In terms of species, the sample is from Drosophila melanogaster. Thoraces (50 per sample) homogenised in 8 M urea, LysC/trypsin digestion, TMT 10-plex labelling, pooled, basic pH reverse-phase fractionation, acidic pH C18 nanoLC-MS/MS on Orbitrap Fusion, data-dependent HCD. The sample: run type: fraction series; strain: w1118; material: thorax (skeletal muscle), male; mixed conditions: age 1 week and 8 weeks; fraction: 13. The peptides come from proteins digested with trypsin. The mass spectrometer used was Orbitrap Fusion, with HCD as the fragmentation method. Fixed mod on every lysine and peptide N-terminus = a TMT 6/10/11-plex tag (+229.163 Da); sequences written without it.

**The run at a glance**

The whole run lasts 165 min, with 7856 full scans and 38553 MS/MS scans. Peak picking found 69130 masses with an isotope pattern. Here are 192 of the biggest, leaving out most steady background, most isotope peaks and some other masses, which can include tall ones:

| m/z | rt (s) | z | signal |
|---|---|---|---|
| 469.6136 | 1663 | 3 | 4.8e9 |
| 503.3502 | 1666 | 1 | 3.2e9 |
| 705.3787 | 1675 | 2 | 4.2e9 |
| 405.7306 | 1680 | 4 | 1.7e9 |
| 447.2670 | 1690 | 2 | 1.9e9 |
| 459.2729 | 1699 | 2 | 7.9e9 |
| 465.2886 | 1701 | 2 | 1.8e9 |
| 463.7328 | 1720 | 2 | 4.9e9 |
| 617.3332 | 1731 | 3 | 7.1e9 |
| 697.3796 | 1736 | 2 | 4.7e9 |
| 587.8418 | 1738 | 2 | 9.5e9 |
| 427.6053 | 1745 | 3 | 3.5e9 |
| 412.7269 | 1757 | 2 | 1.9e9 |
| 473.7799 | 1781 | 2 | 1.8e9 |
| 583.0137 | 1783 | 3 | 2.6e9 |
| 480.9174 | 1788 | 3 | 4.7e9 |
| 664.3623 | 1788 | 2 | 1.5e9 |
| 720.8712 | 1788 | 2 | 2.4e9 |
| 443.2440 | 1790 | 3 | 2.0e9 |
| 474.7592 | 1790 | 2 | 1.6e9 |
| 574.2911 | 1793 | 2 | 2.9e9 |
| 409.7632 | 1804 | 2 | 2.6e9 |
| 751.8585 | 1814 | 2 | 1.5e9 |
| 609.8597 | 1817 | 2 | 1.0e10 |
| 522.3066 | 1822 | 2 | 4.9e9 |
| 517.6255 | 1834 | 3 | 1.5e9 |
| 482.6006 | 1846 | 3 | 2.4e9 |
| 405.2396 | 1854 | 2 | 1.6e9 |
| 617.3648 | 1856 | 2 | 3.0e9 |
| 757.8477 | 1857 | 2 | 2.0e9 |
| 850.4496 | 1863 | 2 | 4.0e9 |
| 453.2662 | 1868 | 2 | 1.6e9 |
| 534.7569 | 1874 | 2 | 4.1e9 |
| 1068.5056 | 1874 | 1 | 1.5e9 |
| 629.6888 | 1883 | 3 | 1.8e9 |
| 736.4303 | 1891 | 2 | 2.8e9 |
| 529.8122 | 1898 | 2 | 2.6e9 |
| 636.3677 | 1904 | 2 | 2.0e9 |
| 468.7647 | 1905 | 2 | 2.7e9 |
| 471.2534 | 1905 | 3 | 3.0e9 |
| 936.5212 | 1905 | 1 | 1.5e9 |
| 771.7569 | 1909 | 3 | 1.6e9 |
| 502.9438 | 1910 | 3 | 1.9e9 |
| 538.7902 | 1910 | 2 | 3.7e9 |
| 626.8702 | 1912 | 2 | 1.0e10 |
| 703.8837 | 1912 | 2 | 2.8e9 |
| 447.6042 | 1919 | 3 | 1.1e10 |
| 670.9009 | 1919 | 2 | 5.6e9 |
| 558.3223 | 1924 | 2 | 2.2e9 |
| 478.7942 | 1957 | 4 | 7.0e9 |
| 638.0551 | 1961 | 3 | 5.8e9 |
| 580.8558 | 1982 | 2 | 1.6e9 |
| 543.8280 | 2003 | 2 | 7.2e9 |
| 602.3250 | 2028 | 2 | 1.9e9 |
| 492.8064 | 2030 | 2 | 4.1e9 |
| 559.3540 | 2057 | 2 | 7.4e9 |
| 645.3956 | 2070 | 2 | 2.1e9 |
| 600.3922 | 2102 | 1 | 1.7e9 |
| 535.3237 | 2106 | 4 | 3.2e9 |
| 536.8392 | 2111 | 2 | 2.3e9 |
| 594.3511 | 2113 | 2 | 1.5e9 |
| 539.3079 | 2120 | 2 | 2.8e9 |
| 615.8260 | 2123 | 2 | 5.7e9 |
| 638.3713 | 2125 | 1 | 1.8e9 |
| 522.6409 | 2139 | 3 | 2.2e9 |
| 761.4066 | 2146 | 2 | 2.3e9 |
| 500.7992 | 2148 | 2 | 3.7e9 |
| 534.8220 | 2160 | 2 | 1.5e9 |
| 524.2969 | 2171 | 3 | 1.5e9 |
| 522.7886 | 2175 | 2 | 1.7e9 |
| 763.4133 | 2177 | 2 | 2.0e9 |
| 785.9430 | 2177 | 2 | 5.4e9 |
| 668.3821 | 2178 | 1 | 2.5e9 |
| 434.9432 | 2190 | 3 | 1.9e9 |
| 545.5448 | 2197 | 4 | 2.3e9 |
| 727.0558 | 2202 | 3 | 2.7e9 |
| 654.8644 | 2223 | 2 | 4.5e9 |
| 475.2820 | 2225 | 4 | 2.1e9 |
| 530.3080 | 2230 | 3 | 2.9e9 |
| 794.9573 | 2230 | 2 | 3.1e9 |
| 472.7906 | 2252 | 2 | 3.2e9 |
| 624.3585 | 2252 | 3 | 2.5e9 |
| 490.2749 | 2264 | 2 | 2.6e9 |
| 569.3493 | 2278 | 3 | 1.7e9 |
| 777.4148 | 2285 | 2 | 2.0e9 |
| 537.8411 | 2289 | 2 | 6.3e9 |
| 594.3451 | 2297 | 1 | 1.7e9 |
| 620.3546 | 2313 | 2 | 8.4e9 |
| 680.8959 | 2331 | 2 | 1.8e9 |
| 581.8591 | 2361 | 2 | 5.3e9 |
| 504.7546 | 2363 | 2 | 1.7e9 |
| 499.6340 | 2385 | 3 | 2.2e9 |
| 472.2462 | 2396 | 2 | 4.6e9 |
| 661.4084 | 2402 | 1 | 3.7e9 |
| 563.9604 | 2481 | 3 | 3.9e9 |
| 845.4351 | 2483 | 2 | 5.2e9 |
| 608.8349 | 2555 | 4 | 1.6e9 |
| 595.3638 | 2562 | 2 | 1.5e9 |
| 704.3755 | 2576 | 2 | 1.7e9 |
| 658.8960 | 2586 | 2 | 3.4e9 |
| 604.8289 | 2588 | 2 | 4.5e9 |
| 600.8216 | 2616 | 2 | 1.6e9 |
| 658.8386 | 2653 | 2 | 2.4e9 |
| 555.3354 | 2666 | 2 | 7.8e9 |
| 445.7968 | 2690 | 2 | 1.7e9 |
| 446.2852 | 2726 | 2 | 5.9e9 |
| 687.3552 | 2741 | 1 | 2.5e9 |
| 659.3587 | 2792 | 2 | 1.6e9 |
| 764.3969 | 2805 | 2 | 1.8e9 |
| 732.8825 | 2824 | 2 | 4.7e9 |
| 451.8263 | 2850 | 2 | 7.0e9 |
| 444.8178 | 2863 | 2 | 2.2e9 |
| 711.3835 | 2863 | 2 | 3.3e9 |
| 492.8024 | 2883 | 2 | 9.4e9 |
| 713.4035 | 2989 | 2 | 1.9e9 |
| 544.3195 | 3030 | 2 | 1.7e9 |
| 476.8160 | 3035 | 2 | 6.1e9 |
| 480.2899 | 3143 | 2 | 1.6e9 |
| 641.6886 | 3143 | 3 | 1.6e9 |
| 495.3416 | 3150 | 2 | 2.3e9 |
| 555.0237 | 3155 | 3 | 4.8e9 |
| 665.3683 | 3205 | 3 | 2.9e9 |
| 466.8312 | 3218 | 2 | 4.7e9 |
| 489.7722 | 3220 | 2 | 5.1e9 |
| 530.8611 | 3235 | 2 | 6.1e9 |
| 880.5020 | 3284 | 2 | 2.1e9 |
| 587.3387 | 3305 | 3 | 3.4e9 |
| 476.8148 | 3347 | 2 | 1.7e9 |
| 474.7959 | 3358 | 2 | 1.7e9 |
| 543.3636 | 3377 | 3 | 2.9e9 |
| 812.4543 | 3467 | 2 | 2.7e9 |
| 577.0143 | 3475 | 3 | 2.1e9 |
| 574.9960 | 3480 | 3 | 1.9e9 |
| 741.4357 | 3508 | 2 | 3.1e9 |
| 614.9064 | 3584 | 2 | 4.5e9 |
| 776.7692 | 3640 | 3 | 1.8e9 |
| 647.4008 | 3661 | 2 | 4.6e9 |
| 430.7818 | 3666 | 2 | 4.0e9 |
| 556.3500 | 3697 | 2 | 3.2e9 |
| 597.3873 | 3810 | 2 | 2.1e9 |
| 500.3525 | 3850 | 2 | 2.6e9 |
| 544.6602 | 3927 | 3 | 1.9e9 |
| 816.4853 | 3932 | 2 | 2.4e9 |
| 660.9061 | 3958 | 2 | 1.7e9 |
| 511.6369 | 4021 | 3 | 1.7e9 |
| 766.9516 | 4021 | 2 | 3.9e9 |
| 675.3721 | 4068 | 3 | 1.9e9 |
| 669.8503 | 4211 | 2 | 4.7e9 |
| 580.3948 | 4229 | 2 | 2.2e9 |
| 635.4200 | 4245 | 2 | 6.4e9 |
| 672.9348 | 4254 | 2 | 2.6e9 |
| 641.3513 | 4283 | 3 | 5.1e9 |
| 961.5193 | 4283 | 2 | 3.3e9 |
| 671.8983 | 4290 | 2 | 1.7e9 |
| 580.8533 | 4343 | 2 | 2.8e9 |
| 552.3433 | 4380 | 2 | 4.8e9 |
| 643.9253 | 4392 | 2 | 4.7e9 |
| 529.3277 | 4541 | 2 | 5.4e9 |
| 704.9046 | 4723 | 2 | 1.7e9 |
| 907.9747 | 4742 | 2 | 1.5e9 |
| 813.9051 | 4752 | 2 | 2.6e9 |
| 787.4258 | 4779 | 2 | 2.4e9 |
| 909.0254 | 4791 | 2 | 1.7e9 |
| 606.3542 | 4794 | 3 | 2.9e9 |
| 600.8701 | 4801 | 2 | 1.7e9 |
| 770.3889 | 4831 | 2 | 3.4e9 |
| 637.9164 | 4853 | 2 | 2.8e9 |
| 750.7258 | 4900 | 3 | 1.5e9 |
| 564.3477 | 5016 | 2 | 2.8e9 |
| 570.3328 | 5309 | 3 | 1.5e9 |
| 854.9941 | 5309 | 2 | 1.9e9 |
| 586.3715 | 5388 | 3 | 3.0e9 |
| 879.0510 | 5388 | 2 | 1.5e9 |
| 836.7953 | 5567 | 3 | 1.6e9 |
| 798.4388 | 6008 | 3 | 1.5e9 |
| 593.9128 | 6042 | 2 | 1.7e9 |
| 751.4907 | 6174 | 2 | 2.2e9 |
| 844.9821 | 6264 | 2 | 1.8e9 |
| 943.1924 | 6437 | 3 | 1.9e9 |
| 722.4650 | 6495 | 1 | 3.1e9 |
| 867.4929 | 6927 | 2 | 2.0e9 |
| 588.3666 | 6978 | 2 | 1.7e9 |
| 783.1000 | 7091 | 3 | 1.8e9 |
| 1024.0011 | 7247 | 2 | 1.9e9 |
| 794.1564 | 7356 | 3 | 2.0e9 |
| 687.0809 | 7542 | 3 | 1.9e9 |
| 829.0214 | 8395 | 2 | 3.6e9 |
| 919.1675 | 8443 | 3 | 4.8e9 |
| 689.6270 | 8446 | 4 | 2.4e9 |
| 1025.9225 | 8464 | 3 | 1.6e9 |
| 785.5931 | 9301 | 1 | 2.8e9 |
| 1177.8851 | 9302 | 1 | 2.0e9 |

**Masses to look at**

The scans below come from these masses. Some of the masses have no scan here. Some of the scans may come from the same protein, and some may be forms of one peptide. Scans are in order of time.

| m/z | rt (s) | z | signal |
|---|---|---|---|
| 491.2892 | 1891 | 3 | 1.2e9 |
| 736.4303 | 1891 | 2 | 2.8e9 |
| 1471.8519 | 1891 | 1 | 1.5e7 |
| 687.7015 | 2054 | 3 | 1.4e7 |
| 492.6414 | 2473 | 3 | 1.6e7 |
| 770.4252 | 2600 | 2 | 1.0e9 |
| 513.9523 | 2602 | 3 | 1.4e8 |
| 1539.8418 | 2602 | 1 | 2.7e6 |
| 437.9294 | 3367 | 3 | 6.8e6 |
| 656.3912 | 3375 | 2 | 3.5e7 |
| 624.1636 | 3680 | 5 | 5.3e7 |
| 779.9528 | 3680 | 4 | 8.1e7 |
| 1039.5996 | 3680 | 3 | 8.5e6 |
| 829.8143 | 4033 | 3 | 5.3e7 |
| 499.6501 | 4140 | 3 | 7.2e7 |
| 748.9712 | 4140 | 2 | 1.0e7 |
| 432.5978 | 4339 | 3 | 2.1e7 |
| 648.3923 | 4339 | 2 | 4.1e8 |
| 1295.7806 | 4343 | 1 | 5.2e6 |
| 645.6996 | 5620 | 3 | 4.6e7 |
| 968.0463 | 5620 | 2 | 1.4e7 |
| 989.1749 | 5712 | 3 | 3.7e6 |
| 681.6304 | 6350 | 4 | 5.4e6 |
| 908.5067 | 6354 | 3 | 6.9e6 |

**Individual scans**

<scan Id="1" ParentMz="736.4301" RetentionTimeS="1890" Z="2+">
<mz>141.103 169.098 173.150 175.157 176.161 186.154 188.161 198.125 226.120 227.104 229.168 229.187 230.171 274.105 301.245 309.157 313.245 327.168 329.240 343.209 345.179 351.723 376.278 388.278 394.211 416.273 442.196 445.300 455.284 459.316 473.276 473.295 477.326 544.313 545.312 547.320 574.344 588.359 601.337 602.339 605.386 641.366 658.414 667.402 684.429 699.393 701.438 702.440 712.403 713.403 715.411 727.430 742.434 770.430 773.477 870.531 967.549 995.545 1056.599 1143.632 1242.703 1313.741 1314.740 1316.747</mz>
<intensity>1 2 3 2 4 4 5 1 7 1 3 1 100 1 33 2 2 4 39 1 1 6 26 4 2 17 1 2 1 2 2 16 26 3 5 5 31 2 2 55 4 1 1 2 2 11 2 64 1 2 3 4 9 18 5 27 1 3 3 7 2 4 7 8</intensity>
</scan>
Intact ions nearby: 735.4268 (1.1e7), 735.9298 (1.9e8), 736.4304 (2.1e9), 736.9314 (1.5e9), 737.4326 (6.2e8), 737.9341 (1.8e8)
Ions assigned: y1 +K (376.278), y2 +T (477.326), y3 +Q (605.386), y4 +P (702.440), y5 +A (773.477), y6 +P (870.531), y8 +GE (1056.599), y9 +S (1143.632), b1 +V (329.240), b2 +S (416.273), b3 +G (473.295), b4 +E (602.339), b5 +P (699.393), b6 +A (770.430), b8 +PQ (995.545), y2-H2O (459.316), y3-NH3 (588.359), y4-H2O (684.429), b3-H2O (455.284), a1 (301.245), a2 (388.278), a3 (445.300), a4 (574.344), a6 (742.434), a8 (967.549), precursor-H2O^2 (727.430), PA-CO internal (141.103), PA internal (169.098), PQ-CO internal (198.125), PQ internal (226.120), EP internal (227.104), SGE internal (274.105), PQT-H2O internal (309.157), PQT internal (327.168), PAPQ internal (394.211), tag ion (230.171)
Peptide: VSGEPAPQTK [99%]

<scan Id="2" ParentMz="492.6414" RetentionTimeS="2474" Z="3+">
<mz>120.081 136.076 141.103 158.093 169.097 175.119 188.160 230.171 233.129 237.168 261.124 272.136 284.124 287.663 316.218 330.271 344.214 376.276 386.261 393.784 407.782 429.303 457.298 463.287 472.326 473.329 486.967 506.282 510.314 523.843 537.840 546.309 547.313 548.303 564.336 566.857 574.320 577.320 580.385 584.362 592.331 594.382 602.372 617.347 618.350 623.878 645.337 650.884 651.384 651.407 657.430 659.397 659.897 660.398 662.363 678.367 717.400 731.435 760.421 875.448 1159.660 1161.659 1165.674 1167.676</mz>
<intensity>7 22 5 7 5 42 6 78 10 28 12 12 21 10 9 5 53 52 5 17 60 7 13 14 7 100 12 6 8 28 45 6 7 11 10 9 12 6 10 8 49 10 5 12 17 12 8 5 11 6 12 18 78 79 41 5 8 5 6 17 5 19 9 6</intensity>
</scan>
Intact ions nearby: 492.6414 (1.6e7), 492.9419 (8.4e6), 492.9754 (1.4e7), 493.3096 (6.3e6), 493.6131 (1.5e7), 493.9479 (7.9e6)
Ions assigned: y1 +R (175.119), y5 (662.363), y6^2 +K (510.314), y7^2 +L (566.857), b1 +N (344.214), b2 +L (457.298), b3^2 +K (407.782), b5^2 +PY (537.840), b6^2 +I (594.382), b7^2 +N (651.407), y1-NH3 (158.093), y2-NH3 (272.136), y5-NH3 (645.337), a1 (316.218), a2 (429.303), precursor-NH3^3 (486.967), Imm-Y (136.076), tag ion (230.171)
Peptide: NLKPYINR [99%]

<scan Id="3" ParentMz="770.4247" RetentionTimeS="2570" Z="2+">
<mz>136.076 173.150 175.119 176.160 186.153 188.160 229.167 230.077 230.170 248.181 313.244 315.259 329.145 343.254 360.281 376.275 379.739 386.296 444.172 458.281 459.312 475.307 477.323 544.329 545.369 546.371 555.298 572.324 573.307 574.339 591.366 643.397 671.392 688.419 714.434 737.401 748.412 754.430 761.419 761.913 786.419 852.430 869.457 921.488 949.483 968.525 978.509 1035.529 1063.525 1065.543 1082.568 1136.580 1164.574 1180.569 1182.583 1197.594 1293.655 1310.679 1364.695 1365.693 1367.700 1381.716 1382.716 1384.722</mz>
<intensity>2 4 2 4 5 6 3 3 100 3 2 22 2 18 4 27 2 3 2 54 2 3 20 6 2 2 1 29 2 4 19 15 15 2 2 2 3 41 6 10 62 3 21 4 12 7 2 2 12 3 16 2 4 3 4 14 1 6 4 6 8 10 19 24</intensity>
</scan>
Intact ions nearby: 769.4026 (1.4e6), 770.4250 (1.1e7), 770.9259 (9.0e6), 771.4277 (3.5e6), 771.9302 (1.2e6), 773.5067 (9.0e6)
Ions assigned: y1 +K (376.275), y2 +T (477.323), y3 +N (591.366), y4 +Y (754.430), y5 +D (869.457), y6 +V (968.525), y7 +N (1082.568), y8 +D (1197.594), b1 +I (343.254), b2 +D (458.281), b3 +N (572.324), b4 +V (671.392), b5 +D (786.419), b6 +Y (949.483), b7 +N (1063.525), b8 +T (1164.574), y2-H2O (459.312), y3-NH3 (574.339), y4-NH3 (737.401), y5-NH3 (852.430), y7-NH3 (1065.543), y8-NH3 (1180.569), b3-NH3 (555.298), a1 (315.259), a3 (544.329), a4 (643.397), a6 (921.488), a7 (1035.529), a8 (1136.580), precursor-H2O^2 (761.419), precursor-NH3^2 (761.913), DN internal (230.077), DNV internal (329.145), DNVD internal (444.172), Imm-Y (136.076), tag ion (230.170)
Peptide: IDNVDYNTK [99%]

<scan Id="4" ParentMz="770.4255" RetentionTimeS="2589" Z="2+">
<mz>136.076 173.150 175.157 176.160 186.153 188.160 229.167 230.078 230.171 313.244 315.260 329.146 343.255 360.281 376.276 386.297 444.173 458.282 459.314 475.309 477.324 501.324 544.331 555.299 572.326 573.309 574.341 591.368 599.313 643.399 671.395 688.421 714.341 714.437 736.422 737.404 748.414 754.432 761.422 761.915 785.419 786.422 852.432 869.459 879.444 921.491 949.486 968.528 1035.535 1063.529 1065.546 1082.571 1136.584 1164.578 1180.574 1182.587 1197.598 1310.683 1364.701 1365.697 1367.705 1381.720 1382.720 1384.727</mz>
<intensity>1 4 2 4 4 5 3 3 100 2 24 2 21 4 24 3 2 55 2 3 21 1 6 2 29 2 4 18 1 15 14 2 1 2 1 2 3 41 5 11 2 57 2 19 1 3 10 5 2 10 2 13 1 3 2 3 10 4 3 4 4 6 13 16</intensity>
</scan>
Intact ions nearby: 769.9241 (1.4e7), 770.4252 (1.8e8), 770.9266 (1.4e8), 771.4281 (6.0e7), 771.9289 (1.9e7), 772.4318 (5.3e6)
The same precursor as scan 3 and at about the same time. Recurring here: scan 3's y1, y2, y3, y4, y5, y6, y7 and y8.
Ions assigned: y1 +K (376.276), y2 +T (477.324), y3 +N (591.368), y4 +Y (754.432), y5 +D (869.459), y6 +V (968.528), y7 +N (1082.571), y8 +D (1197.598), b1 +I (343.255), b2 +D (458.282), b3 +N (572.326), b4 +V (671.395), b5 +D (786.422), b6 +Y (949.486), b7 +N (1063.529), b8 +T (1164.578), y2-H2O (459.314), y3-NH3 (574.341), y4-H2O (736.422), y4-NH3 (737.404), y5-NH3 (852.432), y7-NH3 (1065.546), y8-NH3 (1180.574), b3-NH3 (555.299), a1 (315.260), a3 (544.331), a4 (643.399), a6 (921.491), a7 (1035.535), a8 (1136.584), precursor-H2O^2 (761.422), precursor-NH3^2 (761.915), DN internal (230.078), DNV internal (329.146), DNVD internal (444.173), Imm-Y (136.076), tag ion (230.171)
Peptide: IDNVDYNTK [99%]

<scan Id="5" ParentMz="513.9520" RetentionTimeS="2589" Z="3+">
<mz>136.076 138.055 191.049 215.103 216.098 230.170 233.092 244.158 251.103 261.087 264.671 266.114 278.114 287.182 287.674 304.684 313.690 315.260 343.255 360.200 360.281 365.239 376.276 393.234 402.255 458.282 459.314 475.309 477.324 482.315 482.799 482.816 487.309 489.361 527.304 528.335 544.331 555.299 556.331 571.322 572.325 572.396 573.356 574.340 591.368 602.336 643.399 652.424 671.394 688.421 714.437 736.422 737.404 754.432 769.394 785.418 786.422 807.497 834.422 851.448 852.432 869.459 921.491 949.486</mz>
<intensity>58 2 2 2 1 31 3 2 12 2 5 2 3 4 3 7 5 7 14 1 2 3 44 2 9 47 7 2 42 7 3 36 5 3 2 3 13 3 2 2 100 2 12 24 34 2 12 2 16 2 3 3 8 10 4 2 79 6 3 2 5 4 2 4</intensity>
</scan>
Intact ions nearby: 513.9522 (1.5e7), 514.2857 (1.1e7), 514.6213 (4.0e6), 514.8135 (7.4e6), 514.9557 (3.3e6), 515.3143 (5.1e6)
The same neutral mass as scan 3, at another charge and at about the same time. Recurring here: that scan's b4, b5, b6, y1, y2, y3, y4 and y5.
Ions assigned: y1 +K (376.276), y2 +T (477.324), y3 +N (591.368), y4 +Y (754.432), y5 +D (869.459), b1 +I (343.255), b2 +D (458.282), b3 +N (572.325), b4 +V (671.394), b5 +D (786.422), b6 +Y (949.486), y2-H2O (459.314), y3-H2O (573.356), y3-NH3 (574.340), y3-H2O^2 (287.182), y3-NH3^2 (287.674), y4-H2O (736.422), y4-NH3 (737.404), y5-H2O (851.448), y5-NH3 (852.432), b3-NH3 (555.299), b5-NH3 (769.394), a1 (315.260), a3 (544.331), a4 (643.399), a6 (921.491), VD internal (215.103), NT internal (216.098), YN internal (278.114), Imm-Y (136.076), tag ion (230.170)
Peptide: IDNVDYNTK [99%]

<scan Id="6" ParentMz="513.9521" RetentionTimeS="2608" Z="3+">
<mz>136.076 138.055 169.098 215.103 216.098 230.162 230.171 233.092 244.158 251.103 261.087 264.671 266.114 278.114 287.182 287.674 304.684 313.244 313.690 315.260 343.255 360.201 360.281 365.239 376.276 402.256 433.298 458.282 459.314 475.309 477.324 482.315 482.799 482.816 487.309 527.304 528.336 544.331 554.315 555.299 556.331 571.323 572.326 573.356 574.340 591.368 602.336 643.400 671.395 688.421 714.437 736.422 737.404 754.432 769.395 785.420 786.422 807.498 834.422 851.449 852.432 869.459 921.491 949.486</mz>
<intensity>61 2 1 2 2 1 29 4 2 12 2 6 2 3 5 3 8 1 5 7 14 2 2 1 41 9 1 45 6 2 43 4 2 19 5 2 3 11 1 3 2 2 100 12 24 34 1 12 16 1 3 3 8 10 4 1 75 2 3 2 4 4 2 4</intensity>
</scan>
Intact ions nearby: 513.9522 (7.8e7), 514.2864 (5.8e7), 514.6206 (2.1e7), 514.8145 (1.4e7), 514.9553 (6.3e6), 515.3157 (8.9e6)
The same precursor as scan 5 and at about the same time. Recurring here: that scan's b4, b5, b6, y1, y2, y3, y4 and y5.
Ions assigned: y1 +K (376.276), y2 +T (477.324), y3 +N (591.368), y4 +Y (754.432), y5 +D (869.459), b1 +I (343.255), b2 +D (458.282), b3 +N (572.326), b4 +V (671.395), b5 +D (786.422), b6 +Y (949.486), y2-H2O (459.314), y2-H2O^2 (230.162), y3-H2O (573.356), y3-NH3 (574.340), y3-H2O^2 (287.182), y3-NH3^2 (287.674), y4-H2O (736.422), y4-NH3 (737.404), y5-H2O (851.449), y5-NH3 (852.432), b3-H2O (554.315), b3-NH3 (555.299), b5-NH3 (769.395), a1 (315.260), a3 (544.331), a4 (643.400), a6 (921.491), VD internal (215.103), NT internal (216.098), YN internal (278.114), Imm-Y (136.076), tag ion (230.171)
Peptide: IDNVDYNTK [99%]

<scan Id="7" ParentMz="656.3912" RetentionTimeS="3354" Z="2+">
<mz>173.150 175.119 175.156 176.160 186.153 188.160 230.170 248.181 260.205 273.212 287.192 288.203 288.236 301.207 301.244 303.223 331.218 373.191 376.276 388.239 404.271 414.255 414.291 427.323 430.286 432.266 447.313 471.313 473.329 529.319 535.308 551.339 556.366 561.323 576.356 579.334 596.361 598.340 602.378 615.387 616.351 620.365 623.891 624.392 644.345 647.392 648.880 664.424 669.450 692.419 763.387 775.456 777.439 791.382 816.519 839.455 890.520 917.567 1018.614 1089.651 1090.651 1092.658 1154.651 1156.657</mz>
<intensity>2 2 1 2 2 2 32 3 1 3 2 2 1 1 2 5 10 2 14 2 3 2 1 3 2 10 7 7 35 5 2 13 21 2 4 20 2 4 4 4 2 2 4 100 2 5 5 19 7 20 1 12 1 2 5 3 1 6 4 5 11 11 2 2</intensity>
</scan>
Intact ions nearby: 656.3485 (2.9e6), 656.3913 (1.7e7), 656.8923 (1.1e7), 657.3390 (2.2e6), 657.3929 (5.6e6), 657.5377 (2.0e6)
Ions assigned: y1 +K (376.276), y2 +P (473.329), y3 +M[Oxidation] (620.365), b1 +T (331.218), b2 +T (432.266), b3 +F (579.334), b4 +I (692.419), b5 +M[Oxidation] (839.455), y3-CH4SO (556.366), y4-CH4SO (669.450), y5-CH4SO (816.519), y6-CH4SO (917.567), b2-H2O (414.255), b3-H2O (561.323), b5-CH4SO (775.456), a1 (303.223), a2 (404.271), a3 (551.339), a4 (664.424), precursor-CH4SO^2 (624.392), precursor-H2O^2 (647.392), tag ion (230.170)
Peptide: TTFIM[Oxidation]PK [99%]

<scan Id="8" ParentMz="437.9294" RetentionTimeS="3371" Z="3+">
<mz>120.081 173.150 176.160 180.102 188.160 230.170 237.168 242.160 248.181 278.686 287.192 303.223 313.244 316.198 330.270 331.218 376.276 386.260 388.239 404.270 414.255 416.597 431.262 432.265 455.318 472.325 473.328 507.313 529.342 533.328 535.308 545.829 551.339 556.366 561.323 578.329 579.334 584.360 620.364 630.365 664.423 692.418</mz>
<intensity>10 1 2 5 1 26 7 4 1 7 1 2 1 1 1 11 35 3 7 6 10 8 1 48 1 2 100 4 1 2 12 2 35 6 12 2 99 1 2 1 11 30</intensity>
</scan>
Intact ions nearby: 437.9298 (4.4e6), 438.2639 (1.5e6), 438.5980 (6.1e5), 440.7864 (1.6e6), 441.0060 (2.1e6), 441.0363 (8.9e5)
Same neutral mass as scan 7, at another charge and at about the same time. Shared peaks include scan 7's b1, b2, b3, b4, y1, y2 and y3.
Ions assigned: y1 +K (376.276), y2 +P (473.328), y2^2 (237.168), y3 +M[Oxidation] (620.364), b1 +T (331.218), b2 +T (432.265), b3 +F (579.334), b4 +I (692.418), y2-H2O (455.318), y3-CH4SO (556.366), b2-H2O (414.255), b3-H2O (561.323), a1 (303.223), a2 (404.270), a3 (551.339), a4 (664.423), precursor-CH4SO^3 (416.597), Imm-F (120.081), tag ion (230.170)
Peptide: TTFIM[Oxidation]PK [99%]

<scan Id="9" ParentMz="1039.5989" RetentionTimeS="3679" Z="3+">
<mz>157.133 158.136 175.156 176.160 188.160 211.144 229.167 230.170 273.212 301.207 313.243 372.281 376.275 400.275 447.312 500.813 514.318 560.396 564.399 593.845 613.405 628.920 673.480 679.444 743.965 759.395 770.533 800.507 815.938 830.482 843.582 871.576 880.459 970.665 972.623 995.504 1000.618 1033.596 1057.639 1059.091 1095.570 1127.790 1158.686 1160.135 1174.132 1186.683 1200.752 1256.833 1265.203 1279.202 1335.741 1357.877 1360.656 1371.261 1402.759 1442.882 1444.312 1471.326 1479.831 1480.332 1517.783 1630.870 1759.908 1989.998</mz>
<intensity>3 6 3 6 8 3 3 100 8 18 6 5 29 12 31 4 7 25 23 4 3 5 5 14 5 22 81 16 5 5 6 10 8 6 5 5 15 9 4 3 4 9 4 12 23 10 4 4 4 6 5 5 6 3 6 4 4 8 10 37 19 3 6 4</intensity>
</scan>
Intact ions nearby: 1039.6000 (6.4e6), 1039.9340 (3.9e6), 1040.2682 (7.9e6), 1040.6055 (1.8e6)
Ions assigned: y1 +K (376.275), y2 +A (447.312), y3 +I (560.396), y4 +I (673.480), y5 +P (770.533), y6 +K (1127.790), y6^2 (564.399), y7 +E (1256.833), y7^2 (628.920), y8 +T (1357.877), y8^2 (679.444), y9^2 +E (743.965), y10^2 +L (800.507), y15^2 (1059.091), b1 +A (301.207), b2 +V (400.275), b3 +N (514.318), b4 +K (871.576), b5 +E (1000.618), b5^2 (500.813), b6 +G (1057.639), b7 +E (1186.683), b7^2 (593.845), b9 +SE (1402.759), b10 +D (1517.783), b10^2 (759.395), b11 +L (1630.870), b11^2 (815.938), b12 +E (1759.908), b12^2 (880.459), b14 +TE (1989.998), b14^2 (995.504), b15^2 +K (1174.132), b17^2 +PI (1279.202), b18^2 +I (1335.741), b19^2 +A (1371.261), a1 (273.212), a2 (372.281), a4 (843.582), a5 (972.623), a7 (1158.686), precursor-H2O^3 (1033.596), PI internal (211.144), tag ion (230.170)
Peptide: AVNKEGESEDLETEKPIIAK [99%]

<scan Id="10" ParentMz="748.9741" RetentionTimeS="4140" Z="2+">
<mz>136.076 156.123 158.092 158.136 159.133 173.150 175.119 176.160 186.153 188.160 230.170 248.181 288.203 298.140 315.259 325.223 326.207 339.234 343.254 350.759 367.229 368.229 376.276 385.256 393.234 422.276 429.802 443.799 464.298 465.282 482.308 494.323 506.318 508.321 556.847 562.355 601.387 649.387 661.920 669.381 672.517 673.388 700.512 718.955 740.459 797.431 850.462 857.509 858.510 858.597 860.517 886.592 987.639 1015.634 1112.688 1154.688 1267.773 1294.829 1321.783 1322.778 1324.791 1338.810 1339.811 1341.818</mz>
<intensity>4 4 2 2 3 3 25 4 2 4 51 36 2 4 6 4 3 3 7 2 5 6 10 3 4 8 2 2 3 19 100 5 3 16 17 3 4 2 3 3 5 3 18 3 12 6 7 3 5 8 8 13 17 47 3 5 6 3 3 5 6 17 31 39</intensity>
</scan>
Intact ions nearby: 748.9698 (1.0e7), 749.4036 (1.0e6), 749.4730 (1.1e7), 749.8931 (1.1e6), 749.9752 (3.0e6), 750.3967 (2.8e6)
Ions assigned: y1 +R (175.119), y2 +I (288.203), y3 +P (385.256), y4 +P (482.308), y6 +WE (797.431), y7 +K (1154.688), b1 +L (343.254), b2 +K (700.512), b3 +W (886.592), b4 +E (1015.634), b4^2 (508.321), b5 +P (1112.688), b5^2 (556.847), b7^2 +PI (661.920), y1-NH3 (158.092), y3-NH3 (368.229), y4-H2O (464.298), y4-NH3 (465.282), a1 (315.259), a2 (672.517), a3 (858.597), a4 (987.639), precursor-NH3^2 (740.459), KWE internal (673.388), tag ion (230.170)
Peptide: LKWEPPIR [99%]

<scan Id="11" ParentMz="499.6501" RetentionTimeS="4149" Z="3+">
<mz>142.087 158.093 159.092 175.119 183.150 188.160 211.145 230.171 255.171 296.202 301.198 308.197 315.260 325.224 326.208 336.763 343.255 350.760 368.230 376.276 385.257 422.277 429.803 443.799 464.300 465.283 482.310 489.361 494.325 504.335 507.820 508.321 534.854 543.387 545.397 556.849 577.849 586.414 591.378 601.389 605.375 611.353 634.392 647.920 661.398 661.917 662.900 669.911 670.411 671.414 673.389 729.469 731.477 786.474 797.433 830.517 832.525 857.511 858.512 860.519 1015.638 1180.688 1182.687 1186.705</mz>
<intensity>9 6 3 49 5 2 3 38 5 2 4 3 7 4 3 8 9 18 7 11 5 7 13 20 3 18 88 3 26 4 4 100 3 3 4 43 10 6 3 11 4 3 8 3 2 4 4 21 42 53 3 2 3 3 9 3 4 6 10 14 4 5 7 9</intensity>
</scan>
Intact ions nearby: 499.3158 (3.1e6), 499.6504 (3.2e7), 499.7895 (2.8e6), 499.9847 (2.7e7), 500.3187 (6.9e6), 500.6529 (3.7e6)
The same neutral mass as scan 10, in a different charge state and at about the same time. Shared peaks include scan 10's b4, b4^2, b5^2, b7^2, y1, y3, y4 and y6.
Ions assigned: y1 +R (175.119), y3 +PI (385.257), y4 +P (482.310), y5 +E (611.353), y6 +W (797.433), y7^2 +K (577.849), b1 +L (343.255), b2^2 +K (350.760), b3^2 +W (443.799), b4 +E (1015.638), b4^2 (508.321), b5^2 +P (556.849), b6^2 +P (605.375), b7^2 +I (661.917), y1-NH3 (158.093), y3-NH3 (368.230), y4-H2O (464.300), y4-NH3 (465.283), a1 (315.260), PI-CO internal (183.150), PI internal (211.145), PPI internal (308.197), KWE internal (673.389), Imm-W (159.092), tag ion (230.171)
Peptide: LKWEPPIR [99%]

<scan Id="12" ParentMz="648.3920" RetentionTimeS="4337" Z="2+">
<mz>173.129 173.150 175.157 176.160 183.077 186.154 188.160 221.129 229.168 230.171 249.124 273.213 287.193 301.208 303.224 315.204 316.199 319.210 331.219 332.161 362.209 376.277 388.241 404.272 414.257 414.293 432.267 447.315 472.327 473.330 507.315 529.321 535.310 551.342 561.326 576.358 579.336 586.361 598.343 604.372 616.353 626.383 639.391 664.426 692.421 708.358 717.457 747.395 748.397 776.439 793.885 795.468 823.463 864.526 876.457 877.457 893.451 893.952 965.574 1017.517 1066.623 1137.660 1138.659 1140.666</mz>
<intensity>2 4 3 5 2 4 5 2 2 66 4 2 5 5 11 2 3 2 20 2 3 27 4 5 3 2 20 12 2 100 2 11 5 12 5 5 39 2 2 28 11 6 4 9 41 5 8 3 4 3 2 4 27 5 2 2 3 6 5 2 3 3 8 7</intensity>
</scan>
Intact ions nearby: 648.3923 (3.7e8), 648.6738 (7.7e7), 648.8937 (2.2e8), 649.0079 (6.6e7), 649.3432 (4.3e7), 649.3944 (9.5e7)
Compared with scan 8, the neutral mass is about 16.00 Da lighter. Shared peaks include scan 8's b1, b2, b3, b4, y1 and y2. Moved by the same mass: scan 8's y3 to 604.372.
Ions assigned: y1 +K (376.277), y2 +P (473.330), y3 +M (604.372), y4 +I (717.457), y5 +F (864.526), y6 +T (965.574), b1 +T (331.219), b2 +T (432.267), b3 +F (579.336), b4 +I (692.421), b5 +M (823.463), y3-H2O (586.361), b2-H2O (414.257), b3-H2O (561.326), a1 (303.224), a2 (404.272), a3 (551.342), a4 (664.426), a5 (795.468), precursor-H2O^2 (639.391), TF-CO internal (221.129), TF internal (249.124), TFI internal (362.209), tag ion (230.171)
Peptide: TTFIMPK [99%]

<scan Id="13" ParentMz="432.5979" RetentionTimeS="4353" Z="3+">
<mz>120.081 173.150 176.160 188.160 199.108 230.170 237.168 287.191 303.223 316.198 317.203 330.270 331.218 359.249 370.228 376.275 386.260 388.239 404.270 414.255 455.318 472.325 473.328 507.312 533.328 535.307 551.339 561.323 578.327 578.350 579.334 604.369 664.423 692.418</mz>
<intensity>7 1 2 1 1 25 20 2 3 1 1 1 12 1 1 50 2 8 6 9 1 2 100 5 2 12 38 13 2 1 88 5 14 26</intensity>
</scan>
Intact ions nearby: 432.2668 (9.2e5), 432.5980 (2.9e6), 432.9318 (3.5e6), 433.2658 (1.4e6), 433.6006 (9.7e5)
Same neutral mass as scan 12, at another charge and at about the same time. The peaks in common include scan 12's b1, b3, b4, y1, y2 and y3.
Ions assigned: y1 +K (376.275), y2 +P (473.328), y2^2 (237.168), y3 +M (604.369), b1 +T (331.218), b3 +TF (579.334), b4 +I (692.418), y1-NH3 (359.249), y2-H2O (455.318), b2-H2O (414.255), b3-H2O (561.323), a1 (303.223), a2 (404.270), a3 (551.339), a4 (664.423), Imm-F (120.081), tag ion (230.170)
Peptide: TTFIMPK [98%]

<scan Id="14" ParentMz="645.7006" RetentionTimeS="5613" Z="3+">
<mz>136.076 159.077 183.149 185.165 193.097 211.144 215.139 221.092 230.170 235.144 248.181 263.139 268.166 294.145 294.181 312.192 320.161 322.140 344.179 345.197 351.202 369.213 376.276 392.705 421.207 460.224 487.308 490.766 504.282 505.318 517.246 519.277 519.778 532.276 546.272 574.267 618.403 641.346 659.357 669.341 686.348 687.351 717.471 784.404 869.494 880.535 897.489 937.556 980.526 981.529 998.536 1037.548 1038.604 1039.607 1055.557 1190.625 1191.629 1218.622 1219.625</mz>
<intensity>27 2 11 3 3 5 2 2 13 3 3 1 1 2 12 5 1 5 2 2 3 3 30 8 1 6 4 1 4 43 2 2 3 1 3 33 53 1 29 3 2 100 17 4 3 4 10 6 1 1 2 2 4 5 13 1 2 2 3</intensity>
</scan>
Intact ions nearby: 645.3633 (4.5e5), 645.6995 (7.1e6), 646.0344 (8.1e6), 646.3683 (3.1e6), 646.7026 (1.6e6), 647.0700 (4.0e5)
Ions assigned: y1 +K (376.276), y2 +E (505.318), y3 +I (618.403), y4 +V (717.471), y5 +Y (880.535), y6 +G (937.556), y7 +T (1038.604), b1 +D (345.197), b2 +D (460.224), b3 +G (517.246), b4 +G (574.267), b5 +I (687.351), b6 +P (784.404), b7 +I (897.489), b8 +T (998.536), b9 +G (1055.557), b10 +Y (1218.622), y2-H2O (487.308), b5-H2O (669.341), b8-H2O (980.526), b9-H2O (1037.548), a4 (546.272), a5 (659.357), a7 (869.494), a10 (1190.625), TG internal (159.077), IP-CO internal (183.149), GY-CO internal (193.097), IP internal (211.144), IT internal (215.139), GY internal (221.092), YV-CO internal (235.144), YV internal (263.139), GIP internal (268.166), PIT-H2O internal (294.181), PIT internal (312.192), GYV internal (320.161), TGY internal (322.140), PITG internal (369.213), TGYV internal (421.207), PITGY internal (532.276), Imm-Y (136.076), tag ion (230.170), b8-H2O 13C (981.529), y7 13C (1039.607), a10 13C (1191.629)
Peptide: DDGGIPITGYVIEK [99%]

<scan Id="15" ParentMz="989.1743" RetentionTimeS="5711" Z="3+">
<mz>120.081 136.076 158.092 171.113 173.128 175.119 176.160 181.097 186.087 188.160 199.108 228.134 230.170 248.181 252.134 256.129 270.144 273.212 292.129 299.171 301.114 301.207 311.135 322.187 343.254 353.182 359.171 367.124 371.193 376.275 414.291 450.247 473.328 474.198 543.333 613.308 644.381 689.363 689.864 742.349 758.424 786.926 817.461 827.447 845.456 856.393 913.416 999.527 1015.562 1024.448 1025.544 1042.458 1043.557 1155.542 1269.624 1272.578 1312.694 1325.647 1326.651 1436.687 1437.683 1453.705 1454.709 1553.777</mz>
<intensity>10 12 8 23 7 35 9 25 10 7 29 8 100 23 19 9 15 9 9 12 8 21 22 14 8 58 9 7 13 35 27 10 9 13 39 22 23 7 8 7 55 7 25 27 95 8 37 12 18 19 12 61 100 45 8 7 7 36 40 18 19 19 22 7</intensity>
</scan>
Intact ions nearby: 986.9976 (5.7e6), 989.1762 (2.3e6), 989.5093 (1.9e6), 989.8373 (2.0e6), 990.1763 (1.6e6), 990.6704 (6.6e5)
Ions assigned: y1 +R (175.119), y2 +F (322.187), y3 +Q (450.247), y4 +Y (613.308), y5 +E (742.349), y6 +N (856.393), y7 +G (913.416), y8 +E (1042.458), y9 +I (1155.542), y11 +GL (1325.647), y12 +Q (1453.705), b1 +A (301.207), b2 +L (414.291), b3 +E (543.333), b4 +T (644.381), b5 +N (758.424), b6 +S (845.456), b8 +PT (1043.557), b11 +PTA (1312.694), y1-NH3 (158.092), y8-H2O (1024.448), y12-NH3 (1436.687), b6-H2O (827.447), b8-H2O (1025.544), a1 (273.212), a6 (817.461), a8 (1015.562), GL internal (171.113), PT-H2O internal (181.097), QG internal (186.087), PT internal (199.108), VQ internal (228.134), PTA-H2O internal (252.134), PTA internal (270.144), YQ internal (292.129), QGL internal (299.171), EGN internal (301.114), TPTA internal (371.193), Imm-F (120.081), Imm-Y (136.076), tag ion (230.170), y11 13C (1326.651), y12-NH3 13C (1437.683), y12 13C (1454.709)
Peptide: ALETNSPTPTATVQGLIEGNEYQFR [99%]

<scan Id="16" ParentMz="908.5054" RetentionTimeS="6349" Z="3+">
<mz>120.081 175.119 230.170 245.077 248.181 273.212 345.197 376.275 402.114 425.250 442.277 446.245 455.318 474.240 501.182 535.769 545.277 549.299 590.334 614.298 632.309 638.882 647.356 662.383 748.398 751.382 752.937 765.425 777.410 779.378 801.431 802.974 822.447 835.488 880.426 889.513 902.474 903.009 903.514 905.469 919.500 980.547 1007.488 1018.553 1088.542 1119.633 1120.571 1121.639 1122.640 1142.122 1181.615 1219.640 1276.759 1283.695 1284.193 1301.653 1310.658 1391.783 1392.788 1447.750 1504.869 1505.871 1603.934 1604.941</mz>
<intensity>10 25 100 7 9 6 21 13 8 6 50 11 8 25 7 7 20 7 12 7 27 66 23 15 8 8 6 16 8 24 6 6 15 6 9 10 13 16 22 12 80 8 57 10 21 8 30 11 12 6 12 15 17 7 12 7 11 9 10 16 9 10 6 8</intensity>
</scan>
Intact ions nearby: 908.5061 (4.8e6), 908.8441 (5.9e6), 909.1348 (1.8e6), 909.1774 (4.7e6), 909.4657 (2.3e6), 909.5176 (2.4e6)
Ions assigned: y1 +R (175.119), y4 +GPL (442.277), y7 +PPE (765.425), y8 +G (822.447), y9 +P (919.500), y10 +K (1276.759), y10^2 (638.882), y11 +D (1391.783), y12 +L (1504.869), y12^2 (752.937), y13 +V (1603.934), b1 +D (345.197), b2 +E (474.240), b3 +A (545.277), b4 +S (632.309), b5 +F (779.378), b7 +EV (1007.488), b8 +I (1120.571), b9 +V (1219.640), b11 +LD (1447.750), b12^2 +K (903.009), y4-NH3 (425.250), y7-NH3 (748.398), y9-NH3 (902.474), b4-H2O (614.298), a2 (446.245), a5 (751.382), KP internal (455.318), Imm-F (120.081), tag ion (230.170), b12^2 13C (903.514), y11 13C (1392.788), y12 13C (1505.871), y13 13C (1604.941)
Peptide: DEASFEVIVLDKPGPPEGPLR [99%]
Apparently also in the isolation window: ATSTGPGTADVNIEYIQDLSSLSR [z=3] - y5 (549.299), b4 (590.334), b5 (647.356), y6 (662.383), y7 (777.410), b7 (801.431), y8 (905.469), y9 (1018.553), b10 (1088.542), y10 (1181.615), b12 (1301.653), y11 (1310.658)

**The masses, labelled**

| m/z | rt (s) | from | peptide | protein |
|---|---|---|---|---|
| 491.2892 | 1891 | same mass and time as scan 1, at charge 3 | VSGEPAPQTK | Bent, isoform F (D1YSG0) |
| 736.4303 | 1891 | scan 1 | VSGEPAPQTK | Bent, isoform F (D1YSG0) |
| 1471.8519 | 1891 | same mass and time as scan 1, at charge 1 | VSGEPAPQTK | Bent, isoform F (D1YSG0) |
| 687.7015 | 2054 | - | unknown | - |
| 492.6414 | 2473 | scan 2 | NLKPYINR | Bent, isoform F (D1YSG0) |
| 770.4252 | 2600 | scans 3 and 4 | IDNVDYNTK | Bent, isoform F (D1YSG0) |
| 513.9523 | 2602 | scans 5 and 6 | IDNVDYNTK | Bent, isoform F (D1YSG0) |
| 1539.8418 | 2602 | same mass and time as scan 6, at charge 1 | IDNVDYNTK | Bent, isoform F (D1YSG0) |
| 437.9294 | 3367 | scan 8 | TTFIM[Oxidation]PK | Bent, isoform F (D1YSG0) |
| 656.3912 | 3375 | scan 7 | TTFIM[Oxidation]PK | Bent, isoform F (D1YSG0) |
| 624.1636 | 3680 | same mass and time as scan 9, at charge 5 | AVNKEGESEDLETEKPIIAK | Bent, isoform F (D1YSG0) |
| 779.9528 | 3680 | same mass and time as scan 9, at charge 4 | AVNKEGESEDLETEKPIIAK | Bent, isoform F (D1YSG0) |
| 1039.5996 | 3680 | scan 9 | AVNKEGESEDLETEKPIIAK | Bent, isoform F (D1YSG0) |
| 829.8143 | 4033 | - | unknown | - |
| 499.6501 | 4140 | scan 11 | LKWEPPIR | Bent, isoform F (D1YSG0) |
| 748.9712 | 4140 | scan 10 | LKWEPPIR | Bent, isoform F (D1YSG0) |
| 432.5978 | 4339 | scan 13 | TTFIMPK | Bent, isoform F (D1YSG0) |
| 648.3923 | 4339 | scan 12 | TTFIMPK | Bent, isoform F (D1YSG0) |
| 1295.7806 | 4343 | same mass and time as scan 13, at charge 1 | TTFIMPK | Bent, isoform F (D1YSG0) |
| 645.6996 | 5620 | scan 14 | DDGGIPITGYVIEK | Bent, isoform F (D1YSG0) |
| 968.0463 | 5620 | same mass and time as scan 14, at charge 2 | DDGGIPITGYVIEK | Bent, isoform F (D1YSG0) |
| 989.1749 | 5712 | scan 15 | ALETNSPTPTATVQGLIEGNEYQFR | Bent, isoform F (D1YSG0) |
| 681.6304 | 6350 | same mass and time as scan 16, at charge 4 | DEASFEVIVLDKPGPPEGPLR | Bent, isoform F (D1YSG0) |
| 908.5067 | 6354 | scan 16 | DEASFEVIVLDKPGPPEGPLR | Bent, isoform F (D1YSG0) |

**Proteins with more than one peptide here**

- Scans 1, 2, 3, 4, 5, 6, 7, 8, 9, 10, 11, 12, 13, 14, 15 and 16: 9 peptides of Bent, isoform F (bt, D1YSG0). These scans cover residues 3199-3206, 3322-3335, 3416-3423, 3549-3557, 3669-3688, 3851-3857, 4173-4193, 4633-4657 and 5003-5012 of its 8933 residues.